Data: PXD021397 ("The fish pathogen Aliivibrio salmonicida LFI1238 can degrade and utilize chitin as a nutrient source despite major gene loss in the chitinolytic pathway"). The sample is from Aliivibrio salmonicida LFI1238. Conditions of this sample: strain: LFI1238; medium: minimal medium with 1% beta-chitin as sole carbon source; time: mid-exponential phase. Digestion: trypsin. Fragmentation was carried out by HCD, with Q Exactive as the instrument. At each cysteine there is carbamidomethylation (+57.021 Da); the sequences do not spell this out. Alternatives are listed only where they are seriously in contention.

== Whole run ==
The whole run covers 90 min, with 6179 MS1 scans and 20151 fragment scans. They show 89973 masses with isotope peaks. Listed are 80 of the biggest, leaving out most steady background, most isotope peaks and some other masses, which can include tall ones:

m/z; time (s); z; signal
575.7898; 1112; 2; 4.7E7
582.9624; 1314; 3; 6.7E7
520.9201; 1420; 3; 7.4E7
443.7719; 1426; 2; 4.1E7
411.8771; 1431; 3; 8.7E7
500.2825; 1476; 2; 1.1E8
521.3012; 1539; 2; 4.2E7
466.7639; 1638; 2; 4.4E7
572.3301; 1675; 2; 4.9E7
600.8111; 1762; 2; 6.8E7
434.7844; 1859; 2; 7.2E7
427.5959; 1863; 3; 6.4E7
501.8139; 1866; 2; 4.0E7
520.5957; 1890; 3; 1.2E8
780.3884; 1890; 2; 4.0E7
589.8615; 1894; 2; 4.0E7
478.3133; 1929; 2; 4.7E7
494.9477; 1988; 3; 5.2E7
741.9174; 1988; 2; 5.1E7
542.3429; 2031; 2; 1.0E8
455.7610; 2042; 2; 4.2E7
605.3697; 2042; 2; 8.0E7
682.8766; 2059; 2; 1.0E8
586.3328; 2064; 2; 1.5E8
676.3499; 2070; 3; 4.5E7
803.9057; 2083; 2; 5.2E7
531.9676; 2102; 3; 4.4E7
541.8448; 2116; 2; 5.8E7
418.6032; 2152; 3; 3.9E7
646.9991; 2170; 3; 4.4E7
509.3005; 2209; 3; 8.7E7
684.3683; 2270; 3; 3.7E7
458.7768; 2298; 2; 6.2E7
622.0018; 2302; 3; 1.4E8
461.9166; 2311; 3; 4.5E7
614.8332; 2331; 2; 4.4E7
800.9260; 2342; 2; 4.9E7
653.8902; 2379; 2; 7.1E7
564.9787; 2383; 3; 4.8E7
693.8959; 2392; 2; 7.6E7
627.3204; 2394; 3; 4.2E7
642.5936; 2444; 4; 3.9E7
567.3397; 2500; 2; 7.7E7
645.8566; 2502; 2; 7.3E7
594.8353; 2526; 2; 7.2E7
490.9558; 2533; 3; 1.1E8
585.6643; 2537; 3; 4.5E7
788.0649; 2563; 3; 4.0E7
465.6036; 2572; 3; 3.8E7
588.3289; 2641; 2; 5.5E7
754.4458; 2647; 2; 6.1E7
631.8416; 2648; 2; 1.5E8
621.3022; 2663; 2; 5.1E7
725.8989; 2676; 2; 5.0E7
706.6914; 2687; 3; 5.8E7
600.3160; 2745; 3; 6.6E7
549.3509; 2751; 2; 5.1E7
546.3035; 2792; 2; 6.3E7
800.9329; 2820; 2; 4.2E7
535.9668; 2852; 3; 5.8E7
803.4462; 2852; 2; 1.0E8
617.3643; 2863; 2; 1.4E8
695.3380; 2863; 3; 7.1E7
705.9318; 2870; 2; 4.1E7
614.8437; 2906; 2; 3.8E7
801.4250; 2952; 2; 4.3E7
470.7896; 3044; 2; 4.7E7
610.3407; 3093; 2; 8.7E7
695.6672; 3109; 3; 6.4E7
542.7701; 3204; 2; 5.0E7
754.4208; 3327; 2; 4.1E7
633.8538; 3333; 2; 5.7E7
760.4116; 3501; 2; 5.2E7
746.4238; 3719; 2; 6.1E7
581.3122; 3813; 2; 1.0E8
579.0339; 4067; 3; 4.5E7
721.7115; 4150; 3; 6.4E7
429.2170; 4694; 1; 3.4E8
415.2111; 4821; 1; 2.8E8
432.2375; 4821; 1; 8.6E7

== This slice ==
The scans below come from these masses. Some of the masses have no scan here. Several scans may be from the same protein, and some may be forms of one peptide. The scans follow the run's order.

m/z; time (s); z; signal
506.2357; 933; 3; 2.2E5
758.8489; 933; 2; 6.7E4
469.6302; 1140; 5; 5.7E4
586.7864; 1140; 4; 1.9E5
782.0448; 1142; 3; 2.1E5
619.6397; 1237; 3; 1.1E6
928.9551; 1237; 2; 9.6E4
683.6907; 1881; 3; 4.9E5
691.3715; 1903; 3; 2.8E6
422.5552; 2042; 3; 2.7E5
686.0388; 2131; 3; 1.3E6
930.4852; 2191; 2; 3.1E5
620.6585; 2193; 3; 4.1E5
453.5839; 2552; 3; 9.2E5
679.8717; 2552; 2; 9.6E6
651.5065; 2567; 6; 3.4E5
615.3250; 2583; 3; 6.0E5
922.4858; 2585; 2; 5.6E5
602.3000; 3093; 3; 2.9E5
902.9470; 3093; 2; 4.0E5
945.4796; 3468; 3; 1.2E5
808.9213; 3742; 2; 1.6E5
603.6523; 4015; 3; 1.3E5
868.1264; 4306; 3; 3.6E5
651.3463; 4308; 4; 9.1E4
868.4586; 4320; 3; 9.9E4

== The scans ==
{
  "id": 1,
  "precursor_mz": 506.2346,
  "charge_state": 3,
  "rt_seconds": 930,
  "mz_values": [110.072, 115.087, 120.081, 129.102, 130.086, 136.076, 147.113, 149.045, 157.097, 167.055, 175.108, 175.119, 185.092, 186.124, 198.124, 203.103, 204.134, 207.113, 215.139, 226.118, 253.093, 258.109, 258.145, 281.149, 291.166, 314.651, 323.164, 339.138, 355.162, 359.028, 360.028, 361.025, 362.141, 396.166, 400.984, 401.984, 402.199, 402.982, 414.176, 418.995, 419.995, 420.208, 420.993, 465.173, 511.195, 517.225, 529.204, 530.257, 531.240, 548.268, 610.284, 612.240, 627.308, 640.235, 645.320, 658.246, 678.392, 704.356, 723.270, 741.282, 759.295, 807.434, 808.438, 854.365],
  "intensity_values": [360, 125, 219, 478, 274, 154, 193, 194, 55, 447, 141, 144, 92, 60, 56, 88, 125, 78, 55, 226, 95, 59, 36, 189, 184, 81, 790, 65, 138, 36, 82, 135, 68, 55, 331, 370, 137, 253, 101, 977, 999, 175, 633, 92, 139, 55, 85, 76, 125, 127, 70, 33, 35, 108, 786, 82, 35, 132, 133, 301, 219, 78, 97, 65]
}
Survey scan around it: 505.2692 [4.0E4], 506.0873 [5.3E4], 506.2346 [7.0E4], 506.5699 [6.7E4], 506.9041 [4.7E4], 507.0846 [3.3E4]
Peak labels: {"110.072": "imm. H", "120.081": "imm. F", "129.102": "y1-H2O", "130.086": "y1-NH3", "147.113": "y1", "186.124": "y2-H2O", "204.134": "y2", "291.166": "y3", "314.651": "y6-NH3++", "323.164": "y6++", "355.162": "PQE internal", "396.166": "b3-H2O", "402.199": "y4-H2O", "414.176": "b3", "420.208": "y4", "511.195": "b4-H2O", "529.204": "b4", "530.257": "y5-H2O", "531.240": "y5-NH3", "548.268": "y5", "627.308": "y6-H2O", "640.235": "b5-H2O", "645.320": "y6", "658.246": "b5", "741.282": "b6-H2O", "759.295": "b6", "854.365": "b7-H2O"}
Peptide call: EFHDETLPQESGK - 0.99

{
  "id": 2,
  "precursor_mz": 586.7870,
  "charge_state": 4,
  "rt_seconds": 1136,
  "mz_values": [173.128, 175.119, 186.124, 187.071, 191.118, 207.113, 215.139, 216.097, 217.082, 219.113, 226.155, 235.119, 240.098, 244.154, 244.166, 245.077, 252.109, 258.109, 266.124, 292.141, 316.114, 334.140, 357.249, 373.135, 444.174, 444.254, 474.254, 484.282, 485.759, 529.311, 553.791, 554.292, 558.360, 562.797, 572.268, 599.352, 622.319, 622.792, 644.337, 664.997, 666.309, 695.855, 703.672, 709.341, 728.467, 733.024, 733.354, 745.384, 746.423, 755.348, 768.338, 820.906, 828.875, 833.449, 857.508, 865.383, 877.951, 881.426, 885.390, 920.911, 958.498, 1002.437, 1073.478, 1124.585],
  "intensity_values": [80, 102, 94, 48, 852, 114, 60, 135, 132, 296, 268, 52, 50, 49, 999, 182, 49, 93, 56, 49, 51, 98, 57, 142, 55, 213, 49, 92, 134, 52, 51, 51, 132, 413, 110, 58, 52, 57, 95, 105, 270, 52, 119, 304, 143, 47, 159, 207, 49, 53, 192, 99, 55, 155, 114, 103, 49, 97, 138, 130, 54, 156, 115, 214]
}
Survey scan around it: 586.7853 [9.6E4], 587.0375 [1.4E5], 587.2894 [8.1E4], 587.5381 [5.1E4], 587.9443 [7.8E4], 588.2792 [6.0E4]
Peak labels: {"187.071": "AD internal", "191.118": "a2", "217.082": "DE-CO internal", "219.113": "b2", "226.155": "y2-H2O", "235.119": "HP internal", "240.098": "EQ-H2O internal", "244.166": "y2", "245.077": "DE internal", "252.109": "NH internal", "258.109": "EQ internal", "266.124": "HQ internal", "292.141": "HPG internal", "316.114": "ADE internal", "334.140": "b3", "357.249": "y3", "373.135": "DEQ internal", "444.174": "ADEQ internal", "485.759": "y9++", "553.791": "y11-H2O++", "554.292": "y11-H2O++ iso1", "562.797": "y11++", "599.352": "y6", "622.319": "y12-H2O++", "709.341": "y19+++", "733.024": "y20+++", "746.423": "y7", "820.906": "y15++", "833.449": "y8", "1124.585": "y11"}
Peptide call: FADEQLNHQHPGHSFGANLPK - 0.99

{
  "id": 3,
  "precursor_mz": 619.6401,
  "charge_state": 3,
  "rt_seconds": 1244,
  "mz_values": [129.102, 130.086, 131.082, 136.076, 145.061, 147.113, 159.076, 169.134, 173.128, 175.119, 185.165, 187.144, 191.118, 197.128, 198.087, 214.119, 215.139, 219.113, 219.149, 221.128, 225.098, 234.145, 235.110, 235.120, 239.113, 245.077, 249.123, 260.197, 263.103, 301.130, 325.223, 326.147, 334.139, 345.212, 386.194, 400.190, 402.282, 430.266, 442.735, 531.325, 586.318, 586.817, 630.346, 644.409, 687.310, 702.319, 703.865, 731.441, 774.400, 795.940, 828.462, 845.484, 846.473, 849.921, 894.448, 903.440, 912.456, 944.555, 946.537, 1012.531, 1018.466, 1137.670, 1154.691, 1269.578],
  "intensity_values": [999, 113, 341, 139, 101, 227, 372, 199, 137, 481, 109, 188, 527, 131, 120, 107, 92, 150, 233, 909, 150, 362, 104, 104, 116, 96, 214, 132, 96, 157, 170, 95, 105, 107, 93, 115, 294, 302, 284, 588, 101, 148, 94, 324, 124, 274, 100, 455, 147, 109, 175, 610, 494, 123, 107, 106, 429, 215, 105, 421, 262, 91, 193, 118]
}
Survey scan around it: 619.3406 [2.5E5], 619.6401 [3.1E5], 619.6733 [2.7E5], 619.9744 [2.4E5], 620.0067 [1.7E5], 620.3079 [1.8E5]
Peak labels: {"131.082": "a2", "136.076": "imm. Y", "159.076": "b2", "198.087": "b3-H2O", "234.145": "y2", "430.266": "y4", "630.346": "y6", "849.921": "y16++", "1012.531": "y10"}
Peptide call: ASGSELYHPAVDAEPVKS - 0.90
Apparently also in the isolation window: TFQTHSPIVNSIEVKR/3 at m/z 619.34, with y1 175.119, b2 249.123, y3 402.282, y4 531.325, y5 644.409, b6 702.319, y6 731.441, y7 845.484, b8 912.456, y8 944.555, y10 1154.691

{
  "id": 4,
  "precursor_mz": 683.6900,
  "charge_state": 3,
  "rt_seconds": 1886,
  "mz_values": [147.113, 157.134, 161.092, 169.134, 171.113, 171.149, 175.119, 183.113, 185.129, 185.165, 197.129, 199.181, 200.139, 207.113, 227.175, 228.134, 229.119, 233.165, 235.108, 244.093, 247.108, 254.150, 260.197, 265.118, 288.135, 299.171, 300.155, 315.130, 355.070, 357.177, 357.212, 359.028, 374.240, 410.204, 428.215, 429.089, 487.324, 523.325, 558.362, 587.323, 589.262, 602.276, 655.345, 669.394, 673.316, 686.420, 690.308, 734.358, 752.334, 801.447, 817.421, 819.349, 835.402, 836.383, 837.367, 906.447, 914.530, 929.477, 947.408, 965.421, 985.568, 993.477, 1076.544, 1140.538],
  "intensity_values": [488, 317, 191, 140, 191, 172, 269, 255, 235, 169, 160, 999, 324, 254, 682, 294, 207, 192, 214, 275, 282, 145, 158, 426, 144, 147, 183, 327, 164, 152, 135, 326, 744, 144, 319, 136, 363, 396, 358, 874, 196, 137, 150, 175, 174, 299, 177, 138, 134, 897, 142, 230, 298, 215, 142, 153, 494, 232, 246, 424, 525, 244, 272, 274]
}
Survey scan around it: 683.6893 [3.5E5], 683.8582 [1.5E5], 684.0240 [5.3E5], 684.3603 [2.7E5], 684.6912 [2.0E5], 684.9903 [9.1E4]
Peak labels: {"147.113": "y1", "260.197": "y2", "265.118": "a2", "299.171": "QVA internal", "300.155": "ALD internal", "315.130": "DQA internal", "357.177": "EQV internal", "357.212": "y3-NH3", "374.240": "y3", "428.215": "EQVA internal", "487.324": "y4", "558.362": "y5", "589.262": "b5-H2O", "669.394": "y6-NH3", "673.316": "b12-H2O++", "686.420": "y6", "690.308": "b6-H2O", "801.447": "y7", "819.349": "b7-H2O", "837.367": "b7", "914.530": "y8", "947.408": "b8-H2O", "965.421": "b8", "985.568": "y9"}
Peptide call: EYAKDTEQVALDQAINIK - 0.99

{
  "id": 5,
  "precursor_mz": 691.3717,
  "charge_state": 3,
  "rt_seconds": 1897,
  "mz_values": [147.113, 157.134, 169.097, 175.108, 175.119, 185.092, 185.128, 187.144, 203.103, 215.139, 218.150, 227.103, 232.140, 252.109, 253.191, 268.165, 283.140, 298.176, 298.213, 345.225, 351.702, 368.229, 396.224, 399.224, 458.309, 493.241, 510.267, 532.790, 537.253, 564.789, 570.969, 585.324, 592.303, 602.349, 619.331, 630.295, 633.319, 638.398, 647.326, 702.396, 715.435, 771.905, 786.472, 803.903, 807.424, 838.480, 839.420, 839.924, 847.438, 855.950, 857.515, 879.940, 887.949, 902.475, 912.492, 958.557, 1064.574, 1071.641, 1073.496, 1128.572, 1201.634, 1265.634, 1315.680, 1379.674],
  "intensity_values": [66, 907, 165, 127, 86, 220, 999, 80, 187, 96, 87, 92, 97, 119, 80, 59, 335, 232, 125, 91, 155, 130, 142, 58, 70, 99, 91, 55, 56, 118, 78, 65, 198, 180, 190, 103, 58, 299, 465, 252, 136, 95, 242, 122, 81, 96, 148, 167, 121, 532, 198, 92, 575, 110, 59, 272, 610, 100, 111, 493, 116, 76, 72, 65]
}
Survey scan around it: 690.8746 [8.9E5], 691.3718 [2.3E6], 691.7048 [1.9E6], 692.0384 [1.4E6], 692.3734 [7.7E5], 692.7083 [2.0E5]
Peak labels: {"157.134": "a2", "175.119": "y1", "185.128": "b2", "232.140": "y2", "283.140": "PAN internal", "298.213": "b3", "345.225": "y3", "351.702": "y6++", "396.224": "IPAN internal", "458.309": "y4", "510.267": "PANIN internal", "532.790": "y10-CH4SO++", "564.789": "y10++", "592.303": "y16+++", "633.319": "y11++", "638.398": "y6-CH4SO", "647.326": "PANINH internal", "702.396": "y6", "771.905": "y14-CH4SO++", "803.903": "y14++", "807.424": "y15-CH4SO++", "838.480": "y8-CH4SO", "839.420": "y15++", "839.924": "y15++ iso1", "855.950": "y16-CH4SO++", "887.949": "y16++", "902.475": "y8", "1064.574": "y10-CH4SO", "1128.572": "y10", "1201.634": "y11-CH4SO", "1265.634": "y11", "1315.680": "y12-CH4SO", "1379.674": "y12"}
Peptide call: AIIPANINHPEAEPM[+15.9949]IIGR - 0.99

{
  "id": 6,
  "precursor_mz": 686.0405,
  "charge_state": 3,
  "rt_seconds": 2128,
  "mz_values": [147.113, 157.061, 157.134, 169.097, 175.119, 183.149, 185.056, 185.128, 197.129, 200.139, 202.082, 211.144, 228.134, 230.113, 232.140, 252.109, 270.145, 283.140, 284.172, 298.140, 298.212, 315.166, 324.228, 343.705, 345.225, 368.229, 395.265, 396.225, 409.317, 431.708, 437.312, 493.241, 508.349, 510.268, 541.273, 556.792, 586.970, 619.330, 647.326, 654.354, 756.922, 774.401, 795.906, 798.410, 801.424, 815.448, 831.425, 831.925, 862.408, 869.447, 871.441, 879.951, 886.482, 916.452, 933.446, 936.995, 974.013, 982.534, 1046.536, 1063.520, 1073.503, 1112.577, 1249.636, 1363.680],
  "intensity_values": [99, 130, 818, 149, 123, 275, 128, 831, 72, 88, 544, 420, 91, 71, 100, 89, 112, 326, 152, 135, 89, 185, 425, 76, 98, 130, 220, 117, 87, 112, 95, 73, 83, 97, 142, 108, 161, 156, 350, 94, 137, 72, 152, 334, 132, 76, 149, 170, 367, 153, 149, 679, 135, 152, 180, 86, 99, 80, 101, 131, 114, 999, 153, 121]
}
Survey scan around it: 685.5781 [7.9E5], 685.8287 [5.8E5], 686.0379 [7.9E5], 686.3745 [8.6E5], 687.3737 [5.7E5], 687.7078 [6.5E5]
Relative to scan 5, this peptide measures about 15.99 Da lighter. Recurring here: scan 5's b2, b3, y1, y2 and y3. Moved by the same mass, divided by the ion's charge: that scan's y6++ to 343.705, y8 to 886.482, y10 to 1112.577, y10++ to 556.792, y11 to 1249.636.
Peak labels: {"157.134": "a2", "169.097": "PA internal", "175.119": "y1", "185.128": "b2", "200.139": "NI-CO internal", "228.134": "NI internal", "232.140": "y2", "252.109": "NH internal", "283.140": "PAN internal", "298.140": "PEA internal", "298.212": "b3", "343.705": "y6++", "345.225": "y3", "395.265": "b4", "396.225": "IPAN internal", "510.268": "PANIN internal", "556.792": "y10++", "586.970": "y16+++", "647.326": "PANINH internal", "795.906": "y14++", "798.410": "y7-NH3", "815.448": "y7", "831.425": "y15++", "831.925": "y15++ iso1", "869.447": "y8-NH3", "871.441": "y16-NH3++", "879.951": "y16++", "886.482": "y8", "1112.577": "y10", "1249.636": "y11", "1363.680": "y12"}
Peptide call: AIIPANINHPEAEPMIIGR - 0.99
Apparently also in the isolation window: LPLLAPM[+15.9949]SEVAGR/2 at m/z 685.38, with b2 211.144, b3 324.228, b4 437.312, b5 508.349, y8 862.408, y9 933.446, y10 1046.536

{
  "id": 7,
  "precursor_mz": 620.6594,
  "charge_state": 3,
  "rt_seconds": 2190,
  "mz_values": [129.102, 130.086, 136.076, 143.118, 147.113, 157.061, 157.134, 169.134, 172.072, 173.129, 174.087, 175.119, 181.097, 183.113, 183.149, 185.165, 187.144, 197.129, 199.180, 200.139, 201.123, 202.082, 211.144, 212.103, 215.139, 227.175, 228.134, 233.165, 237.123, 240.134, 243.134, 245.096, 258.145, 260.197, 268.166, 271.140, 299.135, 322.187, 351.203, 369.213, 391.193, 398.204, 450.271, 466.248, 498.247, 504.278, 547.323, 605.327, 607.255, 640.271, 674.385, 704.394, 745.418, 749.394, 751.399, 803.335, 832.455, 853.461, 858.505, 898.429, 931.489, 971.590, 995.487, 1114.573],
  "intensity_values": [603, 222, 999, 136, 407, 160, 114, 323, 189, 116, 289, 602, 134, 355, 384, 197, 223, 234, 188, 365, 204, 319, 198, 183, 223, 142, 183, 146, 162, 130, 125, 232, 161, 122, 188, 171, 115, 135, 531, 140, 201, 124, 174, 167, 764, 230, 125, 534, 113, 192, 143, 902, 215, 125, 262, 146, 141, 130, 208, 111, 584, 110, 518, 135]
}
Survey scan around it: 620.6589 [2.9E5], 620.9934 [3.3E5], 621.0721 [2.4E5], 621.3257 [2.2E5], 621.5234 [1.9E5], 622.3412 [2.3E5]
Peak labels: {"129.102": "y1-H2O", "130.086": "y1-NH3", "136.076": "imm. Y", "147.113": "y1", "174.087": "a2", "202.082": "b2", "258.145": "y2-H2O", "268.166": "PIG internal", "271.140": "a3", "299.135": "b3", "369.213": "PIGT internal", "398.204": "b4", "466.248": "y8-CH4SO++", "498.247": "y8++", "607.255": "PM[+15.9949]YQA internal", "751.399": "y6", "898.429": "y7", "931.489": "y8-CH4SO", "995.487": "y8"}
Peptide call: NSPVPIGTVPM[+15.9949]YQALEK - 0.90

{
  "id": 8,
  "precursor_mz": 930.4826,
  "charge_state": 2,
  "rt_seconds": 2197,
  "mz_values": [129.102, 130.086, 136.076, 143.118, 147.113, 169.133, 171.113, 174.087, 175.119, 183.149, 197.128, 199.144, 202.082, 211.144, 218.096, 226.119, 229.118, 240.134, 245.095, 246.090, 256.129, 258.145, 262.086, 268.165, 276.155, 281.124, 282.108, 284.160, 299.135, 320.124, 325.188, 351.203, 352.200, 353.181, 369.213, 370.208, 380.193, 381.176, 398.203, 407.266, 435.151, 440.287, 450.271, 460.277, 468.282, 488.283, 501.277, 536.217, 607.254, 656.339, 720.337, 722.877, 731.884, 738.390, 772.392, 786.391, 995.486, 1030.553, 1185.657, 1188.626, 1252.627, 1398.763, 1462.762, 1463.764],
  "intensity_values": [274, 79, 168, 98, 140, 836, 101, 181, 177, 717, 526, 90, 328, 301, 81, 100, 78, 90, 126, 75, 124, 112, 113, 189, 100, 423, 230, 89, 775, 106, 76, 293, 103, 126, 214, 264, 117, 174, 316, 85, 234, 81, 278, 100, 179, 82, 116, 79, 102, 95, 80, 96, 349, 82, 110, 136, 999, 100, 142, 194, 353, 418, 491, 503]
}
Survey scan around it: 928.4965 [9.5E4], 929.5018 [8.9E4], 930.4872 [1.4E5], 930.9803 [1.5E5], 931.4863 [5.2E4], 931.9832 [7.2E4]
The same neutral mass as scan 7, in a different charge state and at about the same time. The peaks in common include that scan's b2, b3, b4, y1 and y8.
Peak labels: {"129.102": "y1-H2O", "130.086": "y1-NH3", "136.076": "imm. Y", "147.113": "y1", "174.087": "a2", "202.082": "b2", "258.145": "y2-H2O", "268.165": "PIG internal", "276.155": "y2", "281.124": "b3-H2O", "282.108": "b3-NH3", "284.160": "SPV internal", "299.135": "b3", "369.213": "PIGT internal", "370.208": "a4", "380.193": "b4-H2O", "381.176": "b4-NH3", "398.203": "b4", "407.266": "PVPI internal", "460.277": "y4", "468.282": "PIGTV internal", "536.217": "PM[+15.9949]YQ internal", "607.254": "PM[+15.9949]YQA internal", "720.337": "PM[+15.9949]YQAL internal", "722.877": "y13-H2O++", "731.884": "y13++", "995.486": "y8", "1030.553": "y9-CH4SO", "1188.626": "y11-CH4SO", "1252.627": "y11", "1398.763": "y13-CH4SO", "1462.762": "y13", "1463.764": "y13 iso1"}
Peptide call: NSPVPIGTVPM[+15.9949]YQALEK - 0.99

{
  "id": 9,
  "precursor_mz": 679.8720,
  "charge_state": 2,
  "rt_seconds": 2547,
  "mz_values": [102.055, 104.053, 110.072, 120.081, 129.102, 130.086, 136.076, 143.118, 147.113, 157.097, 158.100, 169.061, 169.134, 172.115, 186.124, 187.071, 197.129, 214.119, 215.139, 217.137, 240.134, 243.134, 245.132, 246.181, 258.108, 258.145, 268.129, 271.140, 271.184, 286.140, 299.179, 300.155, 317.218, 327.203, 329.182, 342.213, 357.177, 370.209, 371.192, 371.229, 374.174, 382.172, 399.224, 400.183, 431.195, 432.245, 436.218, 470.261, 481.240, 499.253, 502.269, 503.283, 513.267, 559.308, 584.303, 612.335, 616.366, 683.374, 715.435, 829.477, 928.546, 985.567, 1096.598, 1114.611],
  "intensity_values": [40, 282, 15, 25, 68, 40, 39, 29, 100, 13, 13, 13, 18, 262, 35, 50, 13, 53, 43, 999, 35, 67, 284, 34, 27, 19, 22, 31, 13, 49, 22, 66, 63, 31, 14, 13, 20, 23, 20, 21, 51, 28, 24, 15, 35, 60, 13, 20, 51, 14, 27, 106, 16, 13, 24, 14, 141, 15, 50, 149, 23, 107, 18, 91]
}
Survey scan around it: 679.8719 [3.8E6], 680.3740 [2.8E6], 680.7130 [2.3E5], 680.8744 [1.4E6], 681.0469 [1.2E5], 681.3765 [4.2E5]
Peak labels: {"102.055": "imm. E", "104.053": "imm. M", "129.102": "y1-H2O", "130.086": "y1-NH3", "147.113": "y1", "157.097": "GV internal", "169.061": "EG-H2O internal", "186.124": "VN-CO internal", "187.071": "EG internal", "214.119": "VN internal", "215.139": "LE-CO internal", "217.137": "a2", "243.134": "LE internal", "245.132": "b2", "246.181": "y2", "258.108": "ADA internal", "268.129": "EGV-H2O internal", "271.140": "GVN internal", "286.140": "EGV internal", "300.155": "LEG internal", "317.218": "y3", "327.203": "NVL internal", "357.177": "ADAV internal", "370.209": "GVNV internal", "371.192": "LADA internal", "374.174": "b3", "399.224": "LEGV internal", "400.183": "EGVN internal", "431.195": "b4", "432.245": "y4", "503.283": "y5", "616.366": "y6", "715.435": "y7", "829.477": "y8", "928.546": "y9", "985.567": "y10", "1096.598": "y11-H2O", "1114.611": "y11"}
Peptide call: MLEGVNVLADAVK - 0.99

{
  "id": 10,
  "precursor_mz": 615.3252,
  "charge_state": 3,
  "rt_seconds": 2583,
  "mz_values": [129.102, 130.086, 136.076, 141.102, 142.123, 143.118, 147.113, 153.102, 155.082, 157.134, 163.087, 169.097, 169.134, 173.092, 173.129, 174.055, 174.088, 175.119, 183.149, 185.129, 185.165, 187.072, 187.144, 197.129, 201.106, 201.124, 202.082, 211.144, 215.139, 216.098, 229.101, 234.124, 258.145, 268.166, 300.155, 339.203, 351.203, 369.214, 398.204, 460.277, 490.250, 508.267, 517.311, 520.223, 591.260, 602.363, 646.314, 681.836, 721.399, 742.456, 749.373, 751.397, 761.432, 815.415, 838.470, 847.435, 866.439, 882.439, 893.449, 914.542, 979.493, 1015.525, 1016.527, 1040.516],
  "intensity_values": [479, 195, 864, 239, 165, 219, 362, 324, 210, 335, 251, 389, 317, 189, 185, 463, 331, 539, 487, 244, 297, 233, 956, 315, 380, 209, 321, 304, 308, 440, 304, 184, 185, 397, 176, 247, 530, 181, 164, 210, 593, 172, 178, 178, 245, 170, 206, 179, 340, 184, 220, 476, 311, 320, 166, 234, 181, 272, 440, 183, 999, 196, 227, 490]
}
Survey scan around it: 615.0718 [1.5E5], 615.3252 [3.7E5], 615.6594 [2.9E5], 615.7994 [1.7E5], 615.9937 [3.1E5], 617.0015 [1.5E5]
Against scan 8, this peptide measures about 16.00 Da lighter. Recurring here: scan 8's b2, b4, y1 and y4. Moved by the same mass: scan 8's y8 to 979.493.
Peak labels: {"129.102": "y1-H2O", "130.086": "y1-NH3", "136.076": "imm. Y", "147.113": "y1", "174.088": "a2", "202.082": "b2", "258.145": "y2-H2O", "268.166": "PIG internal", "369.214": "PIGT internal", "398.204": "b4", "460.277": "y4", "490.250": "y8++", "520.223": "PMYQ internal", "591.260": "PMYQA internal", "751.397": "y6", "882.439": "y7", "979.493": "y8"}
Peptide call: NSPVPIGTVPMYQALEK - 0.90

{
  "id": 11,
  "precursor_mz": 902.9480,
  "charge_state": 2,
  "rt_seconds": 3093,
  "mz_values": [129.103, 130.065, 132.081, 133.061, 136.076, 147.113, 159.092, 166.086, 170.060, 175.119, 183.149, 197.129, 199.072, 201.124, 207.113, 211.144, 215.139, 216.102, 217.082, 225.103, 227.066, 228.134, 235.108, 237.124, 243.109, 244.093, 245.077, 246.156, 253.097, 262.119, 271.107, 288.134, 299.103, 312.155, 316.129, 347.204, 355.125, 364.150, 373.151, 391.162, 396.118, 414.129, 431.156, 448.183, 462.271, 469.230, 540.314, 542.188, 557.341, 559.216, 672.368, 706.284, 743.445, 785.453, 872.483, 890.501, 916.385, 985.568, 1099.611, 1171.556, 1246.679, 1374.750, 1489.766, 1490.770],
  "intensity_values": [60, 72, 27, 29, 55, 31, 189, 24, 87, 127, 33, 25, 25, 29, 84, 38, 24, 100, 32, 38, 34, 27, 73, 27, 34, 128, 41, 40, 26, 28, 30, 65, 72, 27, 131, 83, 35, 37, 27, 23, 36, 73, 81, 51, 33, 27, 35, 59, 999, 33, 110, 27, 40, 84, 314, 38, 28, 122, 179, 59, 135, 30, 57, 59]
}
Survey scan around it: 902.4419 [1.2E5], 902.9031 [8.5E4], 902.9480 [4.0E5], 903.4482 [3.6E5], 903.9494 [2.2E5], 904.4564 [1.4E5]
Peak labels: {"159.092": "imm. W", "175.119": "y1", "183.149": "PI-CO internal", "197.129": "IT-H2O internal", "201.124": "LS internal", "211.144": "PI internal", "215.139": "IT internal", "217.082": "ED-CO internal", "227.066": "ED-H2O internal", "228.134": "NL internal", "244.093": "DQ internal", "245.077": "ED internal", "246.156": "y2", "262.119": "FN internal", "288.134": "a2", "316.129": "b2", "347.204": "y3", "391.162": "DQF internal", "431.156": "b3", "540.314": "y5-NH3", "542.188": "b4-NH3", "557.341": "y5", "559.216": "b4", "672.368": "y6", "706.284": "b5", "785.453": "y7", "872.483": "y8", "916.385": "b7-NH3", "985.568": "y9", "1099.611": "y10", "1246.679": "y11", "1374.750": "y12", "1489.766": "y13", "1490.770": "y13 iso1"}
Peptide call: WEDQFNLSLDPITAR - 0.99

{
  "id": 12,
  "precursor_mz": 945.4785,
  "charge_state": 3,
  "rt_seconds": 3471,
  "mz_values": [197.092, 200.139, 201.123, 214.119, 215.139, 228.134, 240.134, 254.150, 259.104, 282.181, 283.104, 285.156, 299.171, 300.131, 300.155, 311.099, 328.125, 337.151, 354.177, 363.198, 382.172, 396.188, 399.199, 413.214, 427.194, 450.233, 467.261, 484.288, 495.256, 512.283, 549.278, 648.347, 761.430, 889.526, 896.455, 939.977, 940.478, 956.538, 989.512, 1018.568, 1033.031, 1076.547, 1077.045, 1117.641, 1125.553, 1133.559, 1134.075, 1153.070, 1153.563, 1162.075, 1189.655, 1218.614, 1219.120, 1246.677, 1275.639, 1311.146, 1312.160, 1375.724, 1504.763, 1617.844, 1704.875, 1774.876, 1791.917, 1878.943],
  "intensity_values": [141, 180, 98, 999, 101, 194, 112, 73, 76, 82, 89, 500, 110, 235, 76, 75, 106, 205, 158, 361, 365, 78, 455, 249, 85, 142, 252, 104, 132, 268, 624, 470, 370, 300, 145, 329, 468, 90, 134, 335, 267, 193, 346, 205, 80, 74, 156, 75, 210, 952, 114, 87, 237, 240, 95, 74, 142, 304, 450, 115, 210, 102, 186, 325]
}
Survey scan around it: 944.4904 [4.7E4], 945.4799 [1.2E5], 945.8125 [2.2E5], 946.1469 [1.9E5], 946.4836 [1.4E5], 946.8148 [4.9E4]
Peak labels: {"197.092": "b2-NH3", "200.139": "NI-CO internal", "201.123": "SI internal", "214.119": "b2", "228.134": "NI internal", "259.104": "GNS internal", "285.156": "b3", "299.171": "ANI internal", "300.131": "NAN internal", "363.198": "y3", "382.172": "b4-NH3", "399.199": "b4", "413.214": "NANI internal", "484.288": "a5", "495.256": "b5-NH3", "512.283": "b5", "549.278": "y4", "648.347": "y5", "761.430": "y6", "889.526": "y7", "896.455": "y15++", "939.977": "y16++", "940.478": "y16++ iso1", "989.512": "y17++", "1018.568": "y8", "1033.031": "y18++", "1076.547": "y19++", "1077.045": "y19++ iso1", "1117.641": "y9", "1133.559": "y20++", "1153.070": "y21-H2O++", "1153.563": "y21-NH3++", "1162.075": "y21++", "1218.614": "y22++", "1219.120": "y22++ iso1", "1246.677": "y10", "1275.639": "y23++", "1311.146": "y24++", "1375.724": "y11", "1504.763": "y12", "1617.844": "y13", "1704.875": "y14", "1774.876": "y15-NH3", "1791.917": "y15", "1878.943": "y16"}
Peptide call: VNANIGNSSVSSSIEEEVEKLVWSTR - 0.99

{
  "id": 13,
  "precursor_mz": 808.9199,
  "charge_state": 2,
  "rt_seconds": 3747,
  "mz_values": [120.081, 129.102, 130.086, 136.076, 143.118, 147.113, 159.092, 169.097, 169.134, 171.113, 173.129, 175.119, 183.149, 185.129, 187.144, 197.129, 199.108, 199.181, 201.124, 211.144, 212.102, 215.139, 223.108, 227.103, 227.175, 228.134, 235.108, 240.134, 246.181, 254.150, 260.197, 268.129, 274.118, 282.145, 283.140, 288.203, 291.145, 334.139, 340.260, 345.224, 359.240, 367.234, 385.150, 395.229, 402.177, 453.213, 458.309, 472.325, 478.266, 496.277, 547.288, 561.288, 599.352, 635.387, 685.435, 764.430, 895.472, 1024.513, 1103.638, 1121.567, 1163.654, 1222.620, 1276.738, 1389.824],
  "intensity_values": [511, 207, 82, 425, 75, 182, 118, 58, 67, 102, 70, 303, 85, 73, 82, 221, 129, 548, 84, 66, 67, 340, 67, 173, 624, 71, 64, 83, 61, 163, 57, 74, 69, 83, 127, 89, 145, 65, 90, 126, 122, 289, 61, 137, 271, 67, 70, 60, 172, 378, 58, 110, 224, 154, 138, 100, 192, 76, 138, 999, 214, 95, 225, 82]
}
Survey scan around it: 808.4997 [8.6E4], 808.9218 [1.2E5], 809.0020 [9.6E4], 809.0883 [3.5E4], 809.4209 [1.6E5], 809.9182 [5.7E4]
Peak labels: {"136.076": "imm. Y", "175.119": "y1", "254.150": "a3", "282.145": "b3", "288.203": "y2", "359.240": "y3", "367.234": "a4", "395.229": "b4", "472.325": "y4", "478.266": "b5-H2O", "496.277": "b5", "561.288": "y9++", "635.387": "y5", "764.430": "y6", "895.472": "y7", "1024.513": "y8", "1121.567": "y9", "1222.620": "y10"}
Peptide call: [-17.0265]-QGIITPEMEYIAIR - 0.99

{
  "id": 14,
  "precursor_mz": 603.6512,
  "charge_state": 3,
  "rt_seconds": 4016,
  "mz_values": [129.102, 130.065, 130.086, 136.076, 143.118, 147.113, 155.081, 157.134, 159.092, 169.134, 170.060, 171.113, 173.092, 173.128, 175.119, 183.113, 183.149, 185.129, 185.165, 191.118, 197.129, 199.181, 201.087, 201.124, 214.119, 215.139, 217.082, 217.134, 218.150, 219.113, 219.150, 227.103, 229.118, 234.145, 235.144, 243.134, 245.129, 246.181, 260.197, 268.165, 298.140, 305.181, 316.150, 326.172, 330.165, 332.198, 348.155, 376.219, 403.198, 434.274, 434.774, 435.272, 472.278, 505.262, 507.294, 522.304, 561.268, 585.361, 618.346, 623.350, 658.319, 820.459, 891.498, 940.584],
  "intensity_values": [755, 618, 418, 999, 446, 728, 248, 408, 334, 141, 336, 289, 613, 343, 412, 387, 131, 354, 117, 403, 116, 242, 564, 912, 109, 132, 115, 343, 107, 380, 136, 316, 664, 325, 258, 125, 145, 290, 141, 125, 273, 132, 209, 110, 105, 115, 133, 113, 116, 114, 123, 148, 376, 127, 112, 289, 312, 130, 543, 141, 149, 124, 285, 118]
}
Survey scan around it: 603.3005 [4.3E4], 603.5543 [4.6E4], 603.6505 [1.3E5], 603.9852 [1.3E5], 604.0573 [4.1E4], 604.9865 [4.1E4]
Peak labels: no ion series assigned
Peptide call: none found

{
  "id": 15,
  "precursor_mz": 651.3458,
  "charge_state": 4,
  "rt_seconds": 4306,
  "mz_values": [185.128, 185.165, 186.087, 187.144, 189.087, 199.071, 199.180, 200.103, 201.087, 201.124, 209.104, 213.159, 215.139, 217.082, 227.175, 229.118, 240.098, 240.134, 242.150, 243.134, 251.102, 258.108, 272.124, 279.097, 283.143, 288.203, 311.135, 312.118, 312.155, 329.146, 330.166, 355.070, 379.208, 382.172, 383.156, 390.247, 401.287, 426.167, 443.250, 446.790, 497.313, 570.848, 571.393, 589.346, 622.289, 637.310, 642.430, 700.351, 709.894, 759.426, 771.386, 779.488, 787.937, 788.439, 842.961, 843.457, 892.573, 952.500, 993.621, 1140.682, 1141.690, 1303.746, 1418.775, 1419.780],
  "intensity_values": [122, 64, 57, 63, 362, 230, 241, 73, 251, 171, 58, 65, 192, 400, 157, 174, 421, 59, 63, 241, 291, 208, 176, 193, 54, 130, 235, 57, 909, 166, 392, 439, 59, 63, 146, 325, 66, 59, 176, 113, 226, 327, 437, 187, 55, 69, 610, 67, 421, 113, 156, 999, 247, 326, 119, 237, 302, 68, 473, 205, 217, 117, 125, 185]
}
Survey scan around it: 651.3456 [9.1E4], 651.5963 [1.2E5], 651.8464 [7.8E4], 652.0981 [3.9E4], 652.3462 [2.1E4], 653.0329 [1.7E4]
Peak labels: {"186.087": "QG internal", "187.144": "TL-CO internal", "189.087": "a2", "199.071": "b2-H2O", "199.180": "LI-CO internal", "200.103": "QA internal", "201.087": "AE internal", "209.104": "HA internal", "215.139": "TL internal", "217.082": "b2", "227.175": "LI internal", "240.098": "EQ-H2O internal", "242.150": "AGL internal", "243.134": "IE internal", "251.102": "DY-CO internal", "258.108": "EQ internal", "272.124": "GVD internal", "279.097": "DY internal", "288.203": "y2", "311.135": "EQA-H2O internal", "312.155": "b3-H2O", "329.146": "EQA internal", "330.166": "b3", "379.208": "IHAG internal", "390.247": "y7++", "401.287": "y3", "426.167": "DYF internal", "443.250": "b4", "446.790": "y8++", "497.313": "y9++", "570.848": "y10++", "571.393": "y5", "642.430": "y6", "700.351": "b6", "709.894": "y12++", "759.426": "y13++", "771.386": "b7", "779.488": "y7", "787.937": "y14++", "788.439": "y14++ iso1", "842.961": "y15-H2O++", "843.457": "y15-NH3++", "892.573": "y8", "993.621": "y9", "1140.682": "y10", "1141.690": "y10 iso1", "1303.746": "y11", "1418.775": "y12", "1419.780": "y12 iso1"}
Peptide call: DTLIEQAEQGVDYFTIHAGLLLR - 0.99

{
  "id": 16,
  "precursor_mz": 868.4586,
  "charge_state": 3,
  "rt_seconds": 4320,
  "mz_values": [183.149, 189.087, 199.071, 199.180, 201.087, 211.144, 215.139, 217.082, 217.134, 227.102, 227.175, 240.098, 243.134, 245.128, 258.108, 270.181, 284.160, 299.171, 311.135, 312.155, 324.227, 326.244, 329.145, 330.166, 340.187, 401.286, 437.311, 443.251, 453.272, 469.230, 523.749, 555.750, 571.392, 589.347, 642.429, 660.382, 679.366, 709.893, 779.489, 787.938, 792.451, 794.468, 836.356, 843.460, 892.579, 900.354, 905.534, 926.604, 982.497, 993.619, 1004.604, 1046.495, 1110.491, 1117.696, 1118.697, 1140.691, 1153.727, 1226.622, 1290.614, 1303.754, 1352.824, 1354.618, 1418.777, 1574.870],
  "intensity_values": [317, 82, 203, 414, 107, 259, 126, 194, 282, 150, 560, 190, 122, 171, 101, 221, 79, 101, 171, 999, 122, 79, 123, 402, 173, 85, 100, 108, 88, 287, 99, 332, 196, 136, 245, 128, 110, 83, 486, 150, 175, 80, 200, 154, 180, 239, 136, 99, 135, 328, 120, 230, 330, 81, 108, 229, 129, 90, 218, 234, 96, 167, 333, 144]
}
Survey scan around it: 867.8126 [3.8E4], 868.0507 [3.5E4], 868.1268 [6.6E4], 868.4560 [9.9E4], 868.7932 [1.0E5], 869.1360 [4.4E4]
Peak labels: {"189.087": "a2", "199.071": "b2-H2O", "217.082": "b2", "311.135": "EQA-H2O internal", "312.155": "b3-H2O", "329.145": "EQA internal", "330.166": "b3", "401.286": "y3", "443.251": "b4", "571.392": "y5", "642.429": "y6", "709.893": "y12++", "779.489": "y7", "787.938": "y14++", "843.460": "y15-NH3++", "892.579": "y8", "993.619": "y9", "1140.691": "y10", "1303.754": "y11", "1418.777": "y12", "1574.870": "y14"}
Peptide call: DTLIEQAEQGVDYFTIHAGLLLR as its M+1 isotope - 0.98

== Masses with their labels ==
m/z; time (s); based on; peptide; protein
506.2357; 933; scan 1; EFHDETLPQESGK; thiC
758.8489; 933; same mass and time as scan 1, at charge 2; EFHDETLPQESGK; thiC
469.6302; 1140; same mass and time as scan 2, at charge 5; FADEQLNHQHPGHSFGANLPK; thiC
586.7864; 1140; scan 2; FADEQLNHQHPGHSFGANLPK; thiC
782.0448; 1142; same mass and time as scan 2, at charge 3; FADEQLNHQHPGHSFGANLPK; thiC
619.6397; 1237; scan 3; ASGSELYHPAVDAEPVKS; thiC
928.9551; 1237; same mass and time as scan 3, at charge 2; ASGSELYHPAVDAEPVKS; thiC
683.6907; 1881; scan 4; EYAKDTEQVALDQAINIK; thiC
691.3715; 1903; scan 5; AIIPANINHPEAEPM[+15.9949]IIGR; thiC
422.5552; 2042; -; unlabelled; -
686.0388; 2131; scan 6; AIIPANINHPEAEPMIIGR; thiC
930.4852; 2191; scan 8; NSPVPIGTVPM[+15.9949]YQALEK; thiC
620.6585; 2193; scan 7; NSPVPIGTVPM[+15.9949]YQALEK; thiC
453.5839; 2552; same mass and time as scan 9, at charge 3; MLEGVNVLADAVK; groL1
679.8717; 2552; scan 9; MLEGVNVLADAVK; groL1
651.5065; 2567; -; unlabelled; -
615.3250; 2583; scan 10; NSPVPIGTVPMYQALEK; thiC
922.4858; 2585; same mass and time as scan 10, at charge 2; NSPVPIGTVPMYQALEK; thiC
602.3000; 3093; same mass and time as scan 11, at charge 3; WEDQFNLSLDPITAR; thiC
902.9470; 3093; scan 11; WEDQFNLSLDPITAR; thiC
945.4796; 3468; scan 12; VNANIGNSSVSSSIEEEVEKLVWSTR; thiC
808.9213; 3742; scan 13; [-17.0265]-QGIITPEMEYIAIR; thiC
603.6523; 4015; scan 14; unlabelled; -
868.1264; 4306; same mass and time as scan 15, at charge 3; DTLIEQAEQGVDYFTIHAGLLLR; thiC
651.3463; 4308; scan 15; DTLIEQAEQGVDYFTIHAGLLLR; thiC
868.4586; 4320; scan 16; DTLIEQAEQGVDYFTIHAGLLLR as its M+1 isotope; thiC

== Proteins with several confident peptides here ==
- Scans 1, 2, 3, 4, 5, 6, 7, 8, 10, 11, 12, 13, 15 and 16: 10 peptides of Phosphomethylpyrimidine synthase (thiC, B6EGV1). These scans cover residues 152-165, 173-193, 209-227, 233-258, 283-299, 314-336, 546-573, 596-613 and 631-648 of its 648 residues.